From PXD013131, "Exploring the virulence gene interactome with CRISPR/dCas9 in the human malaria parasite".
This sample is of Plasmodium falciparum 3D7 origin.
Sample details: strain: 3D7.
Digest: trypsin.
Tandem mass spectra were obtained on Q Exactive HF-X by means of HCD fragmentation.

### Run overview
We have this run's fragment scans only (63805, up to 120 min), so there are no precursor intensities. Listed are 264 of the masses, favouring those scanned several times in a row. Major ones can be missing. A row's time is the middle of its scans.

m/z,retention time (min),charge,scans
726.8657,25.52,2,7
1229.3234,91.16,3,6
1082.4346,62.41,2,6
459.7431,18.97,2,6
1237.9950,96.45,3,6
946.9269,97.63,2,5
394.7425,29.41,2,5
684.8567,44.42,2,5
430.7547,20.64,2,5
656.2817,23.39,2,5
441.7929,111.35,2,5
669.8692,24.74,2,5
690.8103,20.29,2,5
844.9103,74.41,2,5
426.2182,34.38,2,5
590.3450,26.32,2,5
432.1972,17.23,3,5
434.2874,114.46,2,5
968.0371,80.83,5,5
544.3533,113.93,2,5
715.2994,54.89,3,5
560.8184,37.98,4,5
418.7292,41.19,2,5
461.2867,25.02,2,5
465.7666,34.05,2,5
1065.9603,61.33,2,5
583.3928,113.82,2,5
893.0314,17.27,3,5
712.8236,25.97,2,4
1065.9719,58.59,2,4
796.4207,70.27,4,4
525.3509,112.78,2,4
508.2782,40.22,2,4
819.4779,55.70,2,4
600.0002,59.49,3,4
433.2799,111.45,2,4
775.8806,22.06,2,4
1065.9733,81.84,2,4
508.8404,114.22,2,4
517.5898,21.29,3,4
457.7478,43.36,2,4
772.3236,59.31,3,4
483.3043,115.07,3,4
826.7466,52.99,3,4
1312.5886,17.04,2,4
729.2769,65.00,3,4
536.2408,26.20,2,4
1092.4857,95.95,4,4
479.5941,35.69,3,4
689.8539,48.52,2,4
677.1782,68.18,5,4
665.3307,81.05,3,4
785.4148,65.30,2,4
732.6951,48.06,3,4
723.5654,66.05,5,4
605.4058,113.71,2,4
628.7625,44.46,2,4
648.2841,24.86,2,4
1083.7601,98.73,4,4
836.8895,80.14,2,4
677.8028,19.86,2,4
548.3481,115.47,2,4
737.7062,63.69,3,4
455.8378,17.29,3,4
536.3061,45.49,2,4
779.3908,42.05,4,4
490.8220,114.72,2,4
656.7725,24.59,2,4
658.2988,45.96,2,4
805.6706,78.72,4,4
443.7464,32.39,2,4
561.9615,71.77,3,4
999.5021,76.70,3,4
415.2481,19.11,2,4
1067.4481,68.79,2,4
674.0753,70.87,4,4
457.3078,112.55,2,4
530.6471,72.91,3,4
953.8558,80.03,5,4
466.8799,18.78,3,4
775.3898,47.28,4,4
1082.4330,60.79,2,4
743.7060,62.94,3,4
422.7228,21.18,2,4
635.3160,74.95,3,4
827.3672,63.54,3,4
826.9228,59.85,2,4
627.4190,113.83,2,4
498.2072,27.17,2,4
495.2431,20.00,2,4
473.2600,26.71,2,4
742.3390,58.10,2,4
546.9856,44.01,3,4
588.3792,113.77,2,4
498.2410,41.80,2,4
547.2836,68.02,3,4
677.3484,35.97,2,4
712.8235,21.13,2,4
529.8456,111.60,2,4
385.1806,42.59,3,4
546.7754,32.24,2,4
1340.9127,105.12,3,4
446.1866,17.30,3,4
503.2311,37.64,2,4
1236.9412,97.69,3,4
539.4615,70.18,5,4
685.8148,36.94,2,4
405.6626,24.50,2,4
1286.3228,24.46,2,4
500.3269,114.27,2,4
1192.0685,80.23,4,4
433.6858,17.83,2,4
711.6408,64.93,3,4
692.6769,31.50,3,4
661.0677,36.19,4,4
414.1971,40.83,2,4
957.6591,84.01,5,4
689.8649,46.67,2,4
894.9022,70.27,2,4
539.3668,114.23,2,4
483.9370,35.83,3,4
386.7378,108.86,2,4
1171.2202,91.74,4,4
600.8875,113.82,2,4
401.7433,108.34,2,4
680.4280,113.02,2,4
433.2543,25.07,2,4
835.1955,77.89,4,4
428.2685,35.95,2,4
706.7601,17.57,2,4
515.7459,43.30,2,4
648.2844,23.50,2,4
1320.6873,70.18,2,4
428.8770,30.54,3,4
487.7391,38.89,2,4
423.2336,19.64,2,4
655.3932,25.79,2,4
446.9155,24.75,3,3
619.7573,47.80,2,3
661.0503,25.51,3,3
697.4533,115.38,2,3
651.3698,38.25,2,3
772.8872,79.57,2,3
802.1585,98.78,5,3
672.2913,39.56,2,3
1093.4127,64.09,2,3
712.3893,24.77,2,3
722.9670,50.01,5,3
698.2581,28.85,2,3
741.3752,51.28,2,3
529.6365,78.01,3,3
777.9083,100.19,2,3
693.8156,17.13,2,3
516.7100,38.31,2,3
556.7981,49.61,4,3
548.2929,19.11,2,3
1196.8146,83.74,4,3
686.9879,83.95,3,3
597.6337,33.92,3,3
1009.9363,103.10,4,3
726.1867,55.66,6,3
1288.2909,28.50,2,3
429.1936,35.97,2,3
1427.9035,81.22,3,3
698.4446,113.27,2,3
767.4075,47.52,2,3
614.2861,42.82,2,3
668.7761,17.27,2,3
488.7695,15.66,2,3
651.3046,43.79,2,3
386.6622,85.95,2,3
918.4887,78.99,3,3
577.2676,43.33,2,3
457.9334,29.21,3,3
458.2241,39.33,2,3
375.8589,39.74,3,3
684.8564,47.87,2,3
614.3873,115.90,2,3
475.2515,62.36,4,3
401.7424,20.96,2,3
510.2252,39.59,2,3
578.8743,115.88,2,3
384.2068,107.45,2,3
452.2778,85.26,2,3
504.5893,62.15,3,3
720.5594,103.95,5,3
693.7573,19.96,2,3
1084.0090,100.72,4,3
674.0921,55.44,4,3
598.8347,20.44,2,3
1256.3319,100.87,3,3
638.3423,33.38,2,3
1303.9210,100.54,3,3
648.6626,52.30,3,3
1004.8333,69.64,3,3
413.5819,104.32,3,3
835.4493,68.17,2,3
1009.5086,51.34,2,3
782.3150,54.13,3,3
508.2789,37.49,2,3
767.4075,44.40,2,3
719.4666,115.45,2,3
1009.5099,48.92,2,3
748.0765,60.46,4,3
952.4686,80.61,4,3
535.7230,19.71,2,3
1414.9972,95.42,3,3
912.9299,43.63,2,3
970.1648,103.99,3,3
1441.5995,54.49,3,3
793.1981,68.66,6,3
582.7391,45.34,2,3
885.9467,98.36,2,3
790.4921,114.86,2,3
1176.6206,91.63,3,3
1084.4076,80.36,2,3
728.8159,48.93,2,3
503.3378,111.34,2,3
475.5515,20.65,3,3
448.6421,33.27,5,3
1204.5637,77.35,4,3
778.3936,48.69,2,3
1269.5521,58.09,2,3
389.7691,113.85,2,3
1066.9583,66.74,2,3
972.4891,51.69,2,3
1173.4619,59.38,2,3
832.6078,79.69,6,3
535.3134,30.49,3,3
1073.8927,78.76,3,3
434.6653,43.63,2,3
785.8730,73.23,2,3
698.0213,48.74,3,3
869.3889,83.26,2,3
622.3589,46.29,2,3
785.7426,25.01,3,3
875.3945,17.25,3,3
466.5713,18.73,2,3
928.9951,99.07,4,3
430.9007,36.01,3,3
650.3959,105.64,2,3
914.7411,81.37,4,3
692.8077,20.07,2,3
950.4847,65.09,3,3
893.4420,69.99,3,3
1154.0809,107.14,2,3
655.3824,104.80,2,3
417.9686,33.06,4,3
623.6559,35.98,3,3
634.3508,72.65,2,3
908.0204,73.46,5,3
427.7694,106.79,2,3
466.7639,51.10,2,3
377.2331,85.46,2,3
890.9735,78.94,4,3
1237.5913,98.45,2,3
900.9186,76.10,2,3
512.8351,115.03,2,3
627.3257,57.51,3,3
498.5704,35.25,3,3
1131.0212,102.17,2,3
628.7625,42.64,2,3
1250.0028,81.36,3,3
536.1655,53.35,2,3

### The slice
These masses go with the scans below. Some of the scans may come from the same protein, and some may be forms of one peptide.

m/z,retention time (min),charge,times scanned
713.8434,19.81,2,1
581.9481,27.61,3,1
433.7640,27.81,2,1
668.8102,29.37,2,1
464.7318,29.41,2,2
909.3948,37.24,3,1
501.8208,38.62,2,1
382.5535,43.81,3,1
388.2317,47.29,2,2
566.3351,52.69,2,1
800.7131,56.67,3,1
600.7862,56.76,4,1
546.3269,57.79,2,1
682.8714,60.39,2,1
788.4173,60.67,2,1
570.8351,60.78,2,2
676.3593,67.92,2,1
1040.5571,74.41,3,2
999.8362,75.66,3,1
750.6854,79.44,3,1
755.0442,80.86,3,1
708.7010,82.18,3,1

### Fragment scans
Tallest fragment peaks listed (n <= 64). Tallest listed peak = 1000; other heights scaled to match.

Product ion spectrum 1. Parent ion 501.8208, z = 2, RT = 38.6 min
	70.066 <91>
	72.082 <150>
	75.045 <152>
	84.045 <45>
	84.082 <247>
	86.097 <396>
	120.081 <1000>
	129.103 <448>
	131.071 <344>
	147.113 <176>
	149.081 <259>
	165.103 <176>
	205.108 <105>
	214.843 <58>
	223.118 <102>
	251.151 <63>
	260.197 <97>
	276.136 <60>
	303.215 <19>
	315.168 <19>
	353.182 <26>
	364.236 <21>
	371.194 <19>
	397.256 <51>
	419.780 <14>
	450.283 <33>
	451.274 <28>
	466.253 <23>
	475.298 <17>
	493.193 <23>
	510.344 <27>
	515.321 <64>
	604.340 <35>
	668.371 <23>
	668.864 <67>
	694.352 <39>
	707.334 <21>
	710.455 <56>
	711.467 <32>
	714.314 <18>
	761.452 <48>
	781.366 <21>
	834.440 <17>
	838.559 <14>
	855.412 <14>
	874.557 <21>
Ions assigned: 70.066 (immonium P), 72.082 (immonium V), 84.082 (immonium K-NH3), 86.097 (immonium L/I), 120.081 (immonium F), 129.103 (y1-H2O), 147.113 (y1), 260.197 (y2), 515.321 (y5), 761.452 (y7)
Putative IDs:
* KLFVPSAIK | 75%
Protein: Uncharacterized protein (PF3D7_0921900, Q8I2T4), if the peptide is right

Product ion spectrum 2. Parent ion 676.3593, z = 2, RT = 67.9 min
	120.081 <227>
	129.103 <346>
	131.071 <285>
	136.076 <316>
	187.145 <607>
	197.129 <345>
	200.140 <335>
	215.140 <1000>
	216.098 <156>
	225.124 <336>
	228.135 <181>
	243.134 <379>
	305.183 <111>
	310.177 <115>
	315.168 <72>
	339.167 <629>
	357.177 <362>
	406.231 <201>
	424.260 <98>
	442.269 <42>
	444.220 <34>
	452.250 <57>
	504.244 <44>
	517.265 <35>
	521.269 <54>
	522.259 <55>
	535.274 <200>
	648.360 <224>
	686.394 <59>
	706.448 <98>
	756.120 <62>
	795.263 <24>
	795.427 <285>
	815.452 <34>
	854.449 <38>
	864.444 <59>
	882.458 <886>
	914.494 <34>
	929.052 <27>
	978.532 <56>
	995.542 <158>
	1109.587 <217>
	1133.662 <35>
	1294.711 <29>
Ions assigned: 120.081 (immonium F), 129.103 (y1-H2O), 200.140 (y2-H2O), 215.140 (a2), 225.124 (b2-H2O), 228.135 (internal-LN), 243.134 (b2), 305.183 (y3), 315.168 (internal-NIS), 339.167 (b3-H2O), 357.177 (b3), 406.231 (y4), 452.250 (b4-H2O), 517.265 (y5-H2O), 535.274 (y5), 648.360 (y6), 795.427 (y7), 864.444 (y8-H2O), 882.458 (y8), 995.542 (y9), 1109.587 (y10)
Putative IDs:
* ELNISFIETSAK | 99%
Protein: Ras-related protein Rab-1A (PF3D7_0513800, Q8I3W9)

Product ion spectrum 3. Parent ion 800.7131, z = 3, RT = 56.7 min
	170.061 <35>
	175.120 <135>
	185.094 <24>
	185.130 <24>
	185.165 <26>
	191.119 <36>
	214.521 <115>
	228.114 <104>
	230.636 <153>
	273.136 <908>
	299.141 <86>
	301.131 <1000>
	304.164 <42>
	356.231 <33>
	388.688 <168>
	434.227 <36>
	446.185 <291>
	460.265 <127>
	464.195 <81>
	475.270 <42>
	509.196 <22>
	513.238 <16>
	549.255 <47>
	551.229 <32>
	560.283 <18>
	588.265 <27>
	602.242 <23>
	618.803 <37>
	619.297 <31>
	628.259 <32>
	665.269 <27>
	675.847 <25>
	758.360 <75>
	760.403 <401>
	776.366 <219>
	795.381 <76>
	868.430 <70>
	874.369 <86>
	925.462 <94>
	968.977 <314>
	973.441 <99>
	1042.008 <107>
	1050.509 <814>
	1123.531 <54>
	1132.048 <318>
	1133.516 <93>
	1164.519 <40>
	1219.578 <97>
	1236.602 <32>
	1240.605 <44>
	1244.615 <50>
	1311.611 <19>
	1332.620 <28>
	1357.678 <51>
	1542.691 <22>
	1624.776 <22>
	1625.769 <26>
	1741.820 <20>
Ions assigned: 175.120 (y1), 230.636 (y3²⁺), 273.136 (a2), 301.131 (b2), 304.164 (y2), 388.688 (y6²⁺), 446.185 (b3-H2O), 460.265 (y3), 464.195 (b3), 551.229 (b4), 618.803 (y10²⁺), 665.269 (b5), 758.360 (y6-H2O), 760.403 (y13²⁺), 776.366 (y6), 868.430 (y15²⁺), 874.369 (y7-NH3), 925.462 (y16²⁺), 968.977 (y17²⁺), 973.441 (y8-NH3), 1042.008 (y18-NH3²⁺), 1050.509 (y18²⁺), 1123.531 (y19-NH3²⁺), 1132.048 (y19²⁺), 1219.578 (y10-NH3), 1236.602 (y10), 1311.611 (b11), 1624.776 (b14), 1625.769 (b14 iso1)
Putative IDs:
* HYYSNTDGLIFVVDSNDRER | 99%
Protein: ADP-ribosylation factor 1 (ARF1, Q7KQL3)

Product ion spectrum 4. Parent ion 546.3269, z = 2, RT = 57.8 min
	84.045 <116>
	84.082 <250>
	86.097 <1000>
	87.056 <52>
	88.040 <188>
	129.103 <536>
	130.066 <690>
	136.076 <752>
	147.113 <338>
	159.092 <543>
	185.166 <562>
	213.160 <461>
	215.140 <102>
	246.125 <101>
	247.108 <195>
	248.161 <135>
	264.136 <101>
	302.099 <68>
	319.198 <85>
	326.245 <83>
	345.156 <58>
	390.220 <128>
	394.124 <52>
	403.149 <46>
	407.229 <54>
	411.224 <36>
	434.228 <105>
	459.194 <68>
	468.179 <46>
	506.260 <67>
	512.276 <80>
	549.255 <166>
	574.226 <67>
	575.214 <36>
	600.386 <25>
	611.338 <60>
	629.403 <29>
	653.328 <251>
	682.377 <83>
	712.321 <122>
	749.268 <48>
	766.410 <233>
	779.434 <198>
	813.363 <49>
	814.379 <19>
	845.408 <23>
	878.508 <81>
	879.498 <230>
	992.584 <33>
Ions assigned: 84.082 (immonium K-NH3), 86.097 (immonium L/I), 87.056 (immonium N), 129.103 (y1-H2O), 147.113 (y1), 185.166 (a2), 213.160 (b2), 326.245 (b3), 506.260 (y5), 653.328 (y6), 766.410 (y7), 879.498 (y8), 992.584 (y9)
Putative IDs:
* VLIIFNSASK | 99%
Protein: Glutathione peroxidase (PF3D7_1212000, Q8I5T2)

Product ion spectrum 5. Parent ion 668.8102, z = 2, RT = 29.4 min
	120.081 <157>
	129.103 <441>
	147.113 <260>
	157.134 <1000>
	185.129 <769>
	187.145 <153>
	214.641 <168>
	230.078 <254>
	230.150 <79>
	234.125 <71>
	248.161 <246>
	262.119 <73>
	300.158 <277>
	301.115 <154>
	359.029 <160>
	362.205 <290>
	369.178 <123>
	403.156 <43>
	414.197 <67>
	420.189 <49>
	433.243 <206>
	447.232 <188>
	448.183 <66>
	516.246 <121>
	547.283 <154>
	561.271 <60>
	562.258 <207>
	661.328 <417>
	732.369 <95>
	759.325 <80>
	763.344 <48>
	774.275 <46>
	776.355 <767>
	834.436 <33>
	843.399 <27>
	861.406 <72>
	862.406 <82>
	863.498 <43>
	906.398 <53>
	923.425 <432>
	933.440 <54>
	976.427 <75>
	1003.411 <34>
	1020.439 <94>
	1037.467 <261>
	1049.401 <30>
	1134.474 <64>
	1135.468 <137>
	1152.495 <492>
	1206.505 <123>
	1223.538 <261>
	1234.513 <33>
Ions assigned: 120.081 (immonium F), 129.103 (y1-H2O), 147.113 (y1), 157.134 (a2), 185.129 (b2), 230.078 (internal-DN), 230.150 (y2-H2O), 234.125 (internal-NF-CO), 248.161 (y2), 262.119 (internal-NF), 300.158 (b3), 301.115 (internal-ADN), 362.205 (y3), 414.197 (b4), 433.243 (y4), 448.183 (internal-ADNF), 547.283 (y5), 561.271 (b5), 661.328 (y6), 759.325 (y7-NH3), 776.355 (y7), 906.398 (y8-NH3), 923.425 (y8), 1020.439 (y9-NH3), 1037.467 (y9), 1134.474 (y10-H2O), 1135.468 (y10-NH3), 1152.495 (y10), 1206.505 (y11-NH3), 1223.538 (y11)
Putative IDs:
* IADNFDNNANTK | 99%
Protein: Phosphoglycerate kinase (PGK, P27362)

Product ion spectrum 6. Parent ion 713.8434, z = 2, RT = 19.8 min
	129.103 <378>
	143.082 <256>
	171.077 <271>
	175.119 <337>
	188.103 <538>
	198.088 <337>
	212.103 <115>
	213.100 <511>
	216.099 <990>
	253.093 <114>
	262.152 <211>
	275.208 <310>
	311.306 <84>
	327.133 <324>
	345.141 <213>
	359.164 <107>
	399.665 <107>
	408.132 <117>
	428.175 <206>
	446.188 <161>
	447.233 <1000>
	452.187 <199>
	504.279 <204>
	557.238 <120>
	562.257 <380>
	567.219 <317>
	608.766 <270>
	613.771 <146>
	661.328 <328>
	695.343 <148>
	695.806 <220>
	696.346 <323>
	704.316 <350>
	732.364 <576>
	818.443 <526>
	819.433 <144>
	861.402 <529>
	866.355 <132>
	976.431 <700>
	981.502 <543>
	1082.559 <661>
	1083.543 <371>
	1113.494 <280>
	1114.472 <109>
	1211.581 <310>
Ions assigned: 129.103 (y1-H2O), 188.103 (a2), 198.088 (b2-H2O), 216.099 (b2), 275.208 (y2), 327.133 (b3-H2O), 345.141 (b3), 428.175 (b4-H2O), 446.188 (b4), 504.279 (y4), 818.443 (y7), 981.502 (y8), 1082.559 (y9)
Putative IDs:
* NTETYTNVNDKK | 99%
Protein: Putative amino acid transporter AAT1 (AAT1, C6KTD0)

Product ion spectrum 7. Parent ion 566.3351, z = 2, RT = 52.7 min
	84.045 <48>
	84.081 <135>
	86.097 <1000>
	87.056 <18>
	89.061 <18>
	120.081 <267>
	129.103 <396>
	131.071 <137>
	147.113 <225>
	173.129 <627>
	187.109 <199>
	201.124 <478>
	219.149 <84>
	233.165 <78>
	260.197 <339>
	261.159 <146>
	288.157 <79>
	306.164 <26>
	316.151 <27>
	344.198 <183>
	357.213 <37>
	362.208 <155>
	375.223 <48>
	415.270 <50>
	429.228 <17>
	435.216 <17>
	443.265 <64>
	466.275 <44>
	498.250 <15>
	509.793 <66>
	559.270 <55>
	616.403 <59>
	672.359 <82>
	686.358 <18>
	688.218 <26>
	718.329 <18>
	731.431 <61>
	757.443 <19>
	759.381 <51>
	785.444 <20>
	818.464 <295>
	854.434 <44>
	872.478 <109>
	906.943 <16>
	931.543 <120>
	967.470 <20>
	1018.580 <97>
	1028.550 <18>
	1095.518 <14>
Ions assigned: 84.081 (immonium K-NH3), 86.097 (immonium L/I), 129.103 (y1-H2O), 147.113 (y1), 173.129 (a2), 201.124 (b2), 260.197 (y2), 288.157 (internal-SIS), 316.151 (internal-ISD), 357.213 (y3-H2O), 375.223 (y3), 466.275 (y8²⁺), 509.793 (y9²⁺), 616.403 (y5), 731.431 (y6), 757.443 (b7), 818.464 (y7), 872.478 (b8), 931.543 (y8), 1018.580 (y9)
Putative IDs:
* LSISDLKDIK | 99%
Protein: Phosphoglycerate kinase (PGK, P27362)

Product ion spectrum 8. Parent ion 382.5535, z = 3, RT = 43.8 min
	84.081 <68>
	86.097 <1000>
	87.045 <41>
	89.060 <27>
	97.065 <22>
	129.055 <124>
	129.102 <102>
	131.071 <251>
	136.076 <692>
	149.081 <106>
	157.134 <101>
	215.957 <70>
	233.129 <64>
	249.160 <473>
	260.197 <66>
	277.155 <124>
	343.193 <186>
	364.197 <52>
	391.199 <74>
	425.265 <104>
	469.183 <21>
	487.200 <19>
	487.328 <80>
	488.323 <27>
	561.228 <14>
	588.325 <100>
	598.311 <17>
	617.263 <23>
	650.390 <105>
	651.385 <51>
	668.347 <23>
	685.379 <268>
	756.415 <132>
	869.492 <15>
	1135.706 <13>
Ions assigned: 86.097 (immonium L/I), 136.076 (immonium Y), 249.160 (a2), 277.155 (b2), 343.193 (y5²⁺), 425.265 (y3), 588.325 (y4), 668.347 (y5-NH3), 685.379 (y5), 756.415 (y6), 869.492 (y7)
Putative IDs:
* IYIAPYHLR | 99%
Protein: P1/s1 nuclease, putative (PF3D7_1412000, Q8ILX4)

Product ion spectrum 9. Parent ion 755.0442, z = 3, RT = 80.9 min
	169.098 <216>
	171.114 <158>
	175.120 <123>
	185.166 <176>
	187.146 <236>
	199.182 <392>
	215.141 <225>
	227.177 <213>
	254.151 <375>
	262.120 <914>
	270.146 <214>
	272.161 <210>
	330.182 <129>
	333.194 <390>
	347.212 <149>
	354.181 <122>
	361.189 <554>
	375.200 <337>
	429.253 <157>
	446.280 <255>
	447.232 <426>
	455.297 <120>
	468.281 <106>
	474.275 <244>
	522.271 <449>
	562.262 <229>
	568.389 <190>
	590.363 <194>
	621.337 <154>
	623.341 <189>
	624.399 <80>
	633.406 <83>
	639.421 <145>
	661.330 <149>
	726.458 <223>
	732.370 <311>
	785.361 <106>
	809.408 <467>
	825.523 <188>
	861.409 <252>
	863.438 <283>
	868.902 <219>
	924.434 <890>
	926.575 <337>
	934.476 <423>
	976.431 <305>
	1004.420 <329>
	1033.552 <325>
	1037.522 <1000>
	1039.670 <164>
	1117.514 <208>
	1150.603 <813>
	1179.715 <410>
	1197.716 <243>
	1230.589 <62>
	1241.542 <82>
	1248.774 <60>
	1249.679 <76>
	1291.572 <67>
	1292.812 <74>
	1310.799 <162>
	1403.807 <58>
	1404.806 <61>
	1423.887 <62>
Ions assigned: 270.146 (b3-H2O), 375.200 (y3), 522.271 (y4), 621.337 (y5), 732.370 (y6-NH3), 863.438 (y7), 934.476 (y8), 976.431 (a10), 1004.420 (b10), 1033.552 (y9), 1117.514 (b11), 1230.589 (b12)
Putative IDs:
* TSVNDSDGVEILVANQVFNNK | 90%
Protein: Alkaline phosphatase, putative (PF3D7_0912400, Q8I328)

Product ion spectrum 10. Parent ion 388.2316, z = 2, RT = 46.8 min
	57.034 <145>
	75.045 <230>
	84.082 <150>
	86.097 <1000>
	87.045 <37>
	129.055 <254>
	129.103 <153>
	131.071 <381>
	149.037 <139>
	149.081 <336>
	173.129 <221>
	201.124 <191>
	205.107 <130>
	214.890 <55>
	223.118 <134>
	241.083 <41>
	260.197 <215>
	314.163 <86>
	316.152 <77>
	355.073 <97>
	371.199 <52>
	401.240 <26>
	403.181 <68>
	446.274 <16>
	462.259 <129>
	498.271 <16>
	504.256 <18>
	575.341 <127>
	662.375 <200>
Relative to scan 7, this peptide measures about 356.21 Da lighter. Recurring here: scan 7's b2 and y2. Moved by the same mass: that scan's b7 to 401.240 (b4 here), y7 to 462.259 (y4 here), y8 to 575.341 (y5 here), y9 to 662.375 (y6 here).
Ions assigned: 84.082 (immonium K-NH3), 86.097 (immonium L/I), 129.103 (y1-H2O), 173.129 (a2), 201.124 (b2), 223.118 (y4-NH3²⁺), 260.197 (y2), 316.152 (internal-ISD), 401.240 (b4), 403.181 (internal-SISD), 462.259 (y4), 575.341 (y5), 662.375 (y6)
Putative IDs:
* LSISDLK | 95%
Protein: Phosphoglycerate kinase (PGK, P27362)

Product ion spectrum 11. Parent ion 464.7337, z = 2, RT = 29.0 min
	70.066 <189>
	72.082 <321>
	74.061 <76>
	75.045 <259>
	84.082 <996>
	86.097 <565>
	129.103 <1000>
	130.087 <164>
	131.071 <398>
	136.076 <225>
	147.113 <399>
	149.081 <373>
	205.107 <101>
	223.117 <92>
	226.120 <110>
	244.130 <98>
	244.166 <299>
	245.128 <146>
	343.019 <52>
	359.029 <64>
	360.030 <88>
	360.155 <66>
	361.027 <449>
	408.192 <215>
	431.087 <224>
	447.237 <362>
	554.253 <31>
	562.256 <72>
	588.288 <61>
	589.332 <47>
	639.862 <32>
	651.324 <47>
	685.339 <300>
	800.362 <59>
Ions assigned: 70.066 (immonium P), 84.082 (immonium K-NH3), 129.103 (y1-H2O), 130.087 (y1-NH3), 136.076 (immonium Y), 147.113 (y1), 226.120 (b2-H2O), 244.130 (b2), 360.155 (internal-DPF), 408.192 (internal-PFY), 588.288 (y4), 651.324 (b5), 685.339 (y5), 800.362 (y6)
Putative IDs:
* KDPFYMK | 99%
Protein: Alkaline phosphatase, putative (PF3D7_0912400, Q8I328)

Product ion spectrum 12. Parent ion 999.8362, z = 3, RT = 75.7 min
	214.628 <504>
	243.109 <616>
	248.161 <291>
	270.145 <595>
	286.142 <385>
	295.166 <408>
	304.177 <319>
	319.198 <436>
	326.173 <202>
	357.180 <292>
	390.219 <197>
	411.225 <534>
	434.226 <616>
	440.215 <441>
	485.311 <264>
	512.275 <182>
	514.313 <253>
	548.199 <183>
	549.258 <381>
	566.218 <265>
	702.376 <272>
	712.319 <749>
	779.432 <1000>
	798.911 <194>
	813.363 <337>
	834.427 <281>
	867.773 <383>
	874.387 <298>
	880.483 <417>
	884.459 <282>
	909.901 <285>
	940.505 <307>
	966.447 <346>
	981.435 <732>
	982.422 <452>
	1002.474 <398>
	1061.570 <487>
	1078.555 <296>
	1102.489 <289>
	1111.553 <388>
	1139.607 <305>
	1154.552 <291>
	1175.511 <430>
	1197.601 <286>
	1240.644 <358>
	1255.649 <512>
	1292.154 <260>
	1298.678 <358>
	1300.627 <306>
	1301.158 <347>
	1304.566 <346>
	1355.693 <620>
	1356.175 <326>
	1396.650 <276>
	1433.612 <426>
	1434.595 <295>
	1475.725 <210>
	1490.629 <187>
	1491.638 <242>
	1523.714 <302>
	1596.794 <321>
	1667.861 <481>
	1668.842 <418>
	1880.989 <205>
Ions assigned: 248.161 (y2), 270.145 (b3-H2O), 286.142 (internal-GVE), 411.225 (y3), 798.911 (y13²⁺), 834.427 (y14²⁺), 880.483 (y7), 940.505 (y16²⁺), 1061.570 (y18²⁺), 1139.607 (y20²⁺), 1240.644 (y22²⁺), 1255.649 (y10), 1596.794 (y13), 1667.861 (y14)
Putative IDs:
* TSVNDSDGVEILVANQVFNNKNNIYTK selected as M+1 | 85%
Protein: Alkaline phosphatase, putative (PF3D7_0912400, Q8I328)

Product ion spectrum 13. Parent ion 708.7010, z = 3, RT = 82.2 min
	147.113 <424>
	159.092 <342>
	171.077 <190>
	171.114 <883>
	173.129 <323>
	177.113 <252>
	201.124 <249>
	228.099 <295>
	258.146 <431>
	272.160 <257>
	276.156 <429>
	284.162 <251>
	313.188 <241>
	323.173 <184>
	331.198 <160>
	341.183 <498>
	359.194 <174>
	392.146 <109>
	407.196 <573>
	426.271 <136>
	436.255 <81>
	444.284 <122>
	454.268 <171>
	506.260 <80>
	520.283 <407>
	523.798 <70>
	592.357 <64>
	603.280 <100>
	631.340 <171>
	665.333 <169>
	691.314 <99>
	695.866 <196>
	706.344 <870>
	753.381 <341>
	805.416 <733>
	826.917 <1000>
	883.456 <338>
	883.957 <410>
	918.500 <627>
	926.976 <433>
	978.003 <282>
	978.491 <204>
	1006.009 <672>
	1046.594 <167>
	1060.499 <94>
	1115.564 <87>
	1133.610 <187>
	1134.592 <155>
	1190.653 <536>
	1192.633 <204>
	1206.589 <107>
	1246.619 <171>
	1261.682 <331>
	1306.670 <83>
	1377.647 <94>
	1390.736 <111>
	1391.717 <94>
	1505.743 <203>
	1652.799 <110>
Ions assigned: 147.113 (y1), 171.114 (b2), 173.129 (internal-SL-CO), 201.124 (internal-SL), 258.146 (y2-H2O), 272.160 (b3), 276.156 (y2), 331.198 (a4), 341.183 (b4-H2O), 359.194 (b4), 392.146 (internal-FDE), 407.196 (y3), 454.268 (b5-H2O), 520.283 (y4), 523.798 (y9²⁺), 631.340 (y12²⁺), 695.866 (y13²⁺), 706.344 (y6), 753.381 (y14²⁺), 805.416 (y7), 826.917 (y15²⁺), 883.456 (y16²⁺), 883.957 (y16²⁺ iso1), 918.500 (y8), 926.976 (y17²⁺), 1006.009 (y19²⁺), 1046.594 (y9), 1060.499 (b11-H2O), 1133.610 (y10), 1190.653 (y11), 1206.589 (b12), 1261.682 (y12), 1390.736 (y13), 1505.743 (y14), 1652.799 (y15)
Putative IDs:
* IGTSLFDEAGSKIVGEIMEK | 99%
Protein: Phosphoglycerate kinase (PGK, P27362)

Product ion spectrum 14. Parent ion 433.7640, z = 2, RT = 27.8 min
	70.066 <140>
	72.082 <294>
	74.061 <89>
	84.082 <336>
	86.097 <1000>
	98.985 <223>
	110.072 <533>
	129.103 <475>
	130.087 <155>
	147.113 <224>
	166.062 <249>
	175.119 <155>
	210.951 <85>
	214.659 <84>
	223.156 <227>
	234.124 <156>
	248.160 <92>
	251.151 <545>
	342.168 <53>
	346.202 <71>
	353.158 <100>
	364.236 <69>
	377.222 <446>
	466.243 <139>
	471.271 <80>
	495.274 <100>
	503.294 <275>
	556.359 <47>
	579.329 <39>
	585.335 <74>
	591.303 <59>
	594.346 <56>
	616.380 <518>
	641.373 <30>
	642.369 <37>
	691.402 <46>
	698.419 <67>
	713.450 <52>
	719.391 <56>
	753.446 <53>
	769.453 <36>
Ions assigned: 74.061 (immonium T), 86.097 (immonium L/I), 110.072 (immonium H), 175.119 (y1), 223.156 (a2), 251.151 (b2), 364.236 (b3), 377.222 (y6²⁺), 503.294 (y4), 579.329 (b5), 616.380 (y5), 753.446 (y6)
Putative IDs:
* LHLNTIR | 98%
Protein: ADP-ribosylation factor 1 (ARF1, Q7KQL3)
Probable second peptide in the scan: HTNILKDDITK/3 at m/z 433.24, with 147.113 (y1), 248.160 (y2), 353.158 (b3), 466.243 (b4), 591.303 (y5), 719.391 (y6)

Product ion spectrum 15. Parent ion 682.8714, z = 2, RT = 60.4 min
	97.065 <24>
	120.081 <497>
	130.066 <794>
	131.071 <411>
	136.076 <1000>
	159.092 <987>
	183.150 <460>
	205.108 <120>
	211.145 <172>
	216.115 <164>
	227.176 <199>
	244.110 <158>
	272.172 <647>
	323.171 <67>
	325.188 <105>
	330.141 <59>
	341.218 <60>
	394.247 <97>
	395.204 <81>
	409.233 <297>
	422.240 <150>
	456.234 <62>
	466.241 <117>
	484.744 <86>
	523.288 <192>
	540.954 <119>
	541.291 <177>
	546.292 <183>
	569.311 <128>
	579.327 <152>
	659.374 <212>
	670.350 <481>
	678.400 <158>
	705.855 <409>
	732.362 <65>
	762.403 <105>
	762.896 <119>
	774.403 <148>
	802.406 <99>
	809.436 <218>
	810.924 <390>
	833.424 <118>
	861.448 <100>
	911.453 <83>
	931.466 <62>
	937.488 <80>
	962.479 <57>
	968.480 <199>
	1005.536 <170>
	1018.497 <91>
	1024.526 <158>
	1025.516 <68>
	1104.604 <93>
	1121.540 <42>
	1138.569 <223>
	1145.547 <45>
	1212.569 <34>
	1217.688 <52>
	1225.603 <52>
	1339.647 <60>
Ions assigned: 136.076 (immonium Y), 227.176 (b2), 330.141 (internal-NSQ), 341.218 (b3), 395.204 (y3), 466.241 (y4), 579.327 (y5), 678.400 (y6), 809.436 (y7), 937.488 (y8), 1024.526 (y9), 1121.540 (y10-NH3), 1138.569 (y10)
Putative IDs:
* LLNSQMVLAGYR | 99%
Protein: P1/s1 nuclease, putative (PF3D7_1412000, Q8ILX4)

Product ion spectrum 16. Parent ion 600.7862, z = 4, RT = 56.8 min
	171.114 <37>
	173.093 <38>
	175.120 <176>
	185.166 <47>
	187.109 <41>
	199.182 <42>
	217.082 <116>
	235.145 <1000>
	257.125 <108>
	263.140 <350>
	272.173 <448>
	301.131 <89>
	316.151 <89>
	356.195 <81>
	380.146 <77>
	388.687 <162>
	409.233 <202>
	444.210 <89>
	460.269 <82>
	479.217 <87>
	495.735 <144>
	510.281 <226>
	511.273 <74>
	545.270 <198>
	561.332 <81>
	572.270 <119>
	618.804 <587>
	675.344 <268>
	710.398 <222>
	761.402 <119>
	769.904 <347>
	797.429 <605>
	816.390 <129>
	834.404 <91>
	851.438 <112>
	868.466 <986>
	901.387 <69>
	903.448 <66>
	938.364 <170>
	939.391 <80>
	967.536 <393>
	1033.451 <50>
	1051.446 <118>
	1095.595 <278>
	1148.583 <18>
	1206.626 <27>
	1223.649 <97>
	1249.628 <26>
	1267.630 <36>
The same neutral mass as scan 3, at another charge and at about the same time. The peaks in common include scan 3's b2, y1, y3, y6²⁺ and y10²⁺.
Ions assigned: 175.120 (y1), 301.131 (b2), 388.687 (y6²⁺), 460.269 (y3), 495.735 (y8²⁺), 545.270 (y9²⁺), 618.804 (y10²⁺), 675.344 (y11²⁺), 938.364 (b8), 1033.451 (b9-H2O), 1051.446 (b9)
Putative IDs:
* HYYSNTDGLIFVVDSNDRER | 90%
Protein: ADP-ribosylation factor 1 (ARF1, Q7KQL3)

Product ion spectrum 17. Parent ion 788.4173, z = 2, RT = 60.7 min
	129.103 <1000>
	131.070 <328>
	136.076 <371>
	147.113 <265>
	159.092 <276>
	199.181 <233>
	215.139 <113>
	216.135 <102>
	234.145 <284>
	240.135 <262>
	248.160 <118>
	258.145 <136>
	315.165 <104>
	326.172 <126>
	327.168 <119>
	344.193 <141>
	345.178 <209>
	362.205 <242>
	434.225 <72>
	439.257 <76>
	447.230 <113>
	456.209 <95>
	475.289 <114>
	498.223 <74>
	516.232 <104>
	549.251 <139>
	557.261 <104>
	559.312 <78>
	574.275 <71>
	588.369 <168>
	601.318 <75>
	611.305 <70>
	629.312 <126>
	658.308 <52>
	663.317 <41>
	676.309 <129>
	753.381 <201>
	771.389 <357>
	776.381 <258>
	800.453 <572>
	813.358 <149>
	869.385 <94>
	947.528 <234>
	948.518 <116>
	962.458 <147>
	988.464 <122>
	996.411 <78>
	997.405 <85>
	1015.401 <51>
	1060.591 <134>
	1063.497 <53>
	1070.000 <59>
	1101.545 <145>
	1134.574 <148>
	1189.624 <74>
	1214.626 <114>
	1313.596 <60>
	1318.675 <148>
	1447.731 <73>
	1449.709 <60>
Ions assigned: 129.103 (y1-H2O), 147.113 (y1), 216.135 (y2-H2O), 234.145 (y2), 240.135 (b2-H2O), 258.145 (b2), 326.172 (internal-PDL), 344.193 (y3-H2O), 345.178 (y3-NH3), 362.205 (y3), 439.257 (internal-PDLI), 475.289 (y4), 498.223 (b4-H2O), 516.232 (b4), 588.369 (y5), 601.318 (a5), 611.305 (b5-H2O), 629.312 (b5), 776.381 (b6), 800.453 (y7), 947.528 (y8), 988.464 (b8), 1060.591 (y9), 1101.545 (b9), 1189.624 (y10), 1214.626 (b10), 1318.675 (y11), 1447.731 (y12)
Putative IDs:
* KEEELFPDLIQSK | 99%
Protein: Uncharacterized protein (PF3D7_0921900, Q8I2T4)

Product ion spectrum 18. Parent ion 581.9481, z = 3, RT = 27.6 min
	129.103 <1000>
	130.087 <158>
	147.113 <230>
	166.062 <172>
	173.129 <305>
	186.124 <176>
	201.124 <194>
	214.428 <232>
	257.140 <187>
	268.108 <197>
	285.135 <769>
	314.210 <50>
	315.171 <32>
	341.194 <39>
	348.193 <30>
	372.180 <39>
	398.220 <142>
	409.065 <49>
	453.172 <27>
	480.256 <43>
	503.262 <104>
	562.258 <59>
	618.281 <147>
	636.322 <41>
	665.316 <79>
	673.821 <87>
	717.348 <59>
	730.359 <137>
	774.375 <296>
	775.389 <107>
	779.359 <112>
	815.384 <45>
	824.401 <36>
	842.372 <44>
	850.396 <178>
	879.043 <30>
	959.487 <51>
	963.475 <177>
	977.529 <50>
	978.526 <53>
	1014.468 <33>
Ions assigned: 129.103 (y1-H2O), 130.087 (y1-NH3), 147.113 (y1), 186.124 (internal-GK), 257.140 (a2), 285.135 (b2), 372.180 (internal-IEE), 398.220 (b3), 480.256 (y10²⁺), 503.262 (y5), 618.281 (y6), 673.821 (y13²⁺), 717.348 (y7), 730.359 (y14²⁺), 774.375 (y8), 842.372 (b7), 959.487 (y10)
Putative IDs:
* FHIEEEGKGVDANGNK | 99%
Protein: Phosphoglycerate kinase (PGK, P27362)

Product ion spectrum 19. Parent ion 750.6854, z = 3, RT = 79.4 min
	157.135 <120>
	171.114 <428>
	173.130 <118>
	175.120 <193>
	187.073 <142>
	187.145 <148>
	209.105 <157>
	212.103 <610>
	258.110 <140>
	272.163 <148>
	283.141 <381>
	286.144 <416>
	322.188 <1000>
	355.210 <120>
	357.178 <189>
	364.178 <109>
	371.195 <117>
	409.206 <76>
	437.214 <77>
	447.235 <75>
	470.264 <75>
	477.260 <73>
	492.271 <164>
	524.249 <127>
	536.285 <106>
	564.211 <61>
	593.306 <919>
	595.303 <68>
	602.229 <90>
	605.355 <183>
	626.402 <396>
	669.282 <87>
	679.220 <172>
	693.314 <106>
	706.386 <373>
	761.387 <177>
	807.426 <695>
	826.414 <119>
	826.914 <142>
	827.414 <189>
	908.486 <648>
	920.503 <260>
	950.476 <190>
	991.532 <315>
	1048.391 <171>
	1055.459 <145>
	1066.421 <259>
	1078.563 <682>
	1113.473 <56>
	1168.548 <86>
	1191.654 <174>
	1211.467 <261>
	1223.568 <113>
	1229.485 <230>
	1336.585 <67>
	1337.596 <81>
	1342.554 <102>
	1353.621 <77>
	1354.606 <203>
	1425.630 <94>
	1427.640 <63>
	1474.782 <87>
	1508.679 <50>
Ions assigned: 175.120 (y1), 272.163 (internal-TIG), 322.188 (y2), 437.214 (y3), 536.285 (y4), 593.306 (y5), 602.229 (b5), 706.386 (y6), 807.426 (y7), 908.486 (y8), 1048.391 (b9-H2O), 1066.421 (b9), 1211.467 (b10-H2O), 1229.485 (b10), 1342.554 (b11)
Putative IDs:
* FSDDHFTESYITTIGVDFR | 99%
Protein: Ras-related protein Rab-1A (PF3D7_0513800, Q8I3W9)

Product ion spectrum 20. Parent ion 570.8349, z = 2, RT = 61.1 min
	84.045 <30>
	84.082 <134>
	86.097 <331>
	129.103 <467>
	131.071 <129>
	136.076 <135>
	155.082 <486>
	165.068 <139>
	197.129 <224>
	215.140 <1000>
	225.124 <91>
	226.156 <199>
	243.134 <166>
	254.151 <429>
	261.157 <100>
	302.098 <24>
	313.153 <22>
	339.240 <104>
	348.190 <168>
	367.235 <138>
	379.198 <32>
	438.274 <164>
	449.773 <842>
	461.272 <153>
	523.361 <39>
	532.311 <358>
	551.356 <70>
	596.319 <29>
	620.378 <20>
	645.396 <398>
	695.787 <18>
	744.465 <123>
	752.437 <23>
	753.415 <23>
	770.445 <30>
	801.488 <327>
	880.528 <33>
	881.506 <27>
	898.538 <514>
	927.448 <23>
Ions assigned: 84.045 (immonium E-H2O), 84.082 (immonium K-NH3), 86.097 (immonium L/I), 129.103 (y1-H2O), 155.082 (internal-PG), 215.140 (a2), 225.124 (b2-H2O), 243.134 (b2), 254.151 (internal-PGV), 261.157 (y2), 348.190 (y3), 367.235 (internal-LPGV), 379.198 (b4-H2O), 438.274 (internal-PGVLA), 449.773 (y9²⁺), 461.272 (y4), 532.311 (y5), 551.356 (internal-PGVLAL), 645.396 (y6), 744.465 (y7), 801.488 (y8), 880.528 (b9), 881.506 (y9-NH3), 898.538 (y9)
Putative IDs:
* ELPGVLALSNK | 99%
Protein: Phosphoglycerate kinase (PGK, P27362)

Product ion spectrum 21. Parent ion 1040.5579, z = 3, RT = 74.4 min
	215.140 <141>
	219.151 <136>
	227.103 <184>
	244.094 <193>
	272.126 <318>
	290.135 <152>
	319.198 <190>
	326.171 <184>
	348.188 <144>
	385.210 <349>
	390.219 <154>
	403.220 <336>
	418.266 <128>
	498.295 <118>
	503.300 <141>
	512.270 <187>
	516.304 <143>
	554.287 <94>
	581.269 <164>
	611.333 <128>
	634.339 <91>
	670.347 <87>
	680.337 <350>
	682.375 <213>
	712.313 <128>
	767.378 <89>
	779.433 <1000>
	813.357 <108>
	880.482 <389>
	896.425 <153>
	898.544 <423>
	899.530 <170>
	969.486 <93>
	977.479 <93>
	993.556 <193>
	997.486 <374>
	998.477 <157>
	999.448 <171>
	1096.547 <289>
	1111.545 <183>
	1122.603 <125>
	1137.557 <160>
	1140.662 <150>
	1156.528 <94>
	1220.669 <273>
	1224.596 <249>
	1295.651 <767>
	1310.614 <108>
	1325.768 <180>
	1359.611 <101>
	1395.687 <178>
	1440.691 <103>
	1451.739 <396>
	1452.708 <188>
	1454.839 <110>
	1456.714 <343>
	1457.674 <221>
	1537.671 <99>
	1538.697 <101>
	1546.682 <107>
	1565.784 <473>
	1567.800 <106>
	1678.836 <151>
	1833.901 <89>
Ions assigned: 244.094 (b2), 348.188 (y3), 581.269 (b5), 680.337 (b6), 767.378 (b7), 898.544 (y9), 1140.662 (y11), 1220.669 (y25²⁺), 1310.614 (b14), 1325.768 (y13), 1454.839 (y14), 1833.901 (b19-H2O)
Putative IDs:
* NEISHVSTGGGASLELLEGKELPGVLALSNK | 90%
Protein: Phosphoglycerate kinase (PGK, P27362)

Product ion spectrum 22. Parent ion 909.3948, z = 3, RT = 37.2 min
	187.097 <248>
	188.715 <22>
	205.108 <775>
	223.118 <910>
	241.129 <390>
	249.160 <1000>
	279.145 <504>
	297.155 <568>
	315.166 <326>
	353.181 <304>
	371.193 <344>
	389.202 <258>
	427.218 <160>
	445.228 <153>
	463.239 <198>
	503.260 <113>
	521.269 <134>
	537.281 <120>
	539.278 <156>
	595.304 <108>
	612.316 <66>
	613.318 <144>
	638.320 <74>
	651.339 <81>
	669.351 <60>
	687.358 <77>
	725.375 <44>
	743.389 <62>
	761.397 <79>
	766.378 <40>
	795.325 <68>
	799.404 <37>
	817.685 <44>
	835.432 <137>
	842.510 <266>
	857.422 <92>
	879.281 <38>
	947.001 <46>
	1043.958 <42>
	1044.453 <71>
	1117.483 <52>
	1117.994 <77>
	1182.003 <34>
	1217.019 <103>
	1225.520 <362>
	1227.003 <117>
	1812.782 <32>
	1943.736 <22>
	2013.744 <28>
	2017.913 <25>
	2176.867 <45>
Ions assigned: -
Putative IDs: no reliable match

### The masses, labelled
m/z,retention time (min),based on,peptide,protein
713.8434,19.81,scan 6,NTETYTNVNDKK,AAT1
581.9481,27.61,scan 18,FHIEEEGKGVDANGNK,PGK
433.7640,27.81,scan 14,LHLNTIR,ARF1
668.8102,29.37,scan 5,IADNFDNNANTK,PGK
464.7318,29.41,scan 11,KDPFYMK,"Alkaline phosphatase, putative (Q8I328)"
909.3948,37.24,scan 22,unknown,-
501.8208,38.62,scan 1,KLFVPSAIK (uncertain),"Uncharacterized protein (Q8I2T4), if the peptide is right"
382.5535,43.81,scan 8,IYIAPYHLR,"P1/s1 nuclease, putative (Q8ILX4)"
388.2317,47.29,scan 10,LSISDLK,PGK
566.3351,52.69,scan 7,LSISDLKDIK,PGK
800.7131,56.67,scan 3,HYYSNTDGLIFVVDSNDRER,ARF1
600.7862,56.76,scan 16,HYYSNTDGLIFVVDSNDRER,ARF1
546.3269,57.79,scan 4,VLIIFNSASK,Glutathione peroxidase (Q8I5T2)
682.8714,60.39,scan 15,LLNSQMVLAGYR,"P1/s1 nuclease, putative (Q8ILX4)"
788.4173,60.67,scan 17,KEEELFPDLIQSK,Uncharacterized protein (Q8I2T4)
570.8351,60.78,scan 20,ELPGVLALSNK,PGK
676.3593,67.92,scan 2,ELNISFIETSAK,Ras-related protein Rab-1A (Q8I3W9)
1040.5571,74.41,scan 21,NEISHVSTGGGASLELLEGKELPGVLALSNK,PGK
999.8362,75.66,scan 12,TSVNDSDGVEILVANQVFNNKNNIYTK selected as M+1,"Alkaline phosphatase, putative (Q8I328)"
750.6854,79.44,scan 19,FSDDHFTESYITTIGVDFR,Ras-related protein Rab-1A (Q8I3W9)
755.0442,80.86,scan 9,TSVNDSDGVEILVANQVFNNK,"Alkaline phosphatase, putative (Q8I328)"
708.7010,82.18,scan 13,IGTSLFDEAGSKIVGEIMEK,PGK

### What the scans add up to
- Scans 2 and 19: 2 peptides of Ras-related protein Rab-1A (PF3D7_0513800, Q8I3W9). These scans cover residues 32-50 and 146-157 of its 207 residues.
- Scans 3, 14 and 16: 2 peptides of ADP-ribosylation factor 1 (ARF1, Q7KQL3). These scans cover residues 80-99 and 143-149 of its 181 residues.
- Scans 5, 7, 10, 13, 18, 20 and 21: 7 peptides of Phosphoglycerate kinase (PGK, P27362). These scans cover residues 6-15, 123-138, 252-271, 287-298 and 386-416 of its 416 residues.
- Scans 8 and 15: 2 peptides of P1/s1 nuclease, putative (PF3D7_1412000, Q8ILX4). These scans cover residues 106-114 and 293-304 of its 320 residues.
- Scans 9, 11 and 12: 3 peptides of Alkaline phosphatase, putative (PF3D7_0912400, Q8I328). These scans cover residues 87-93 and 357-383 of its 446 residues.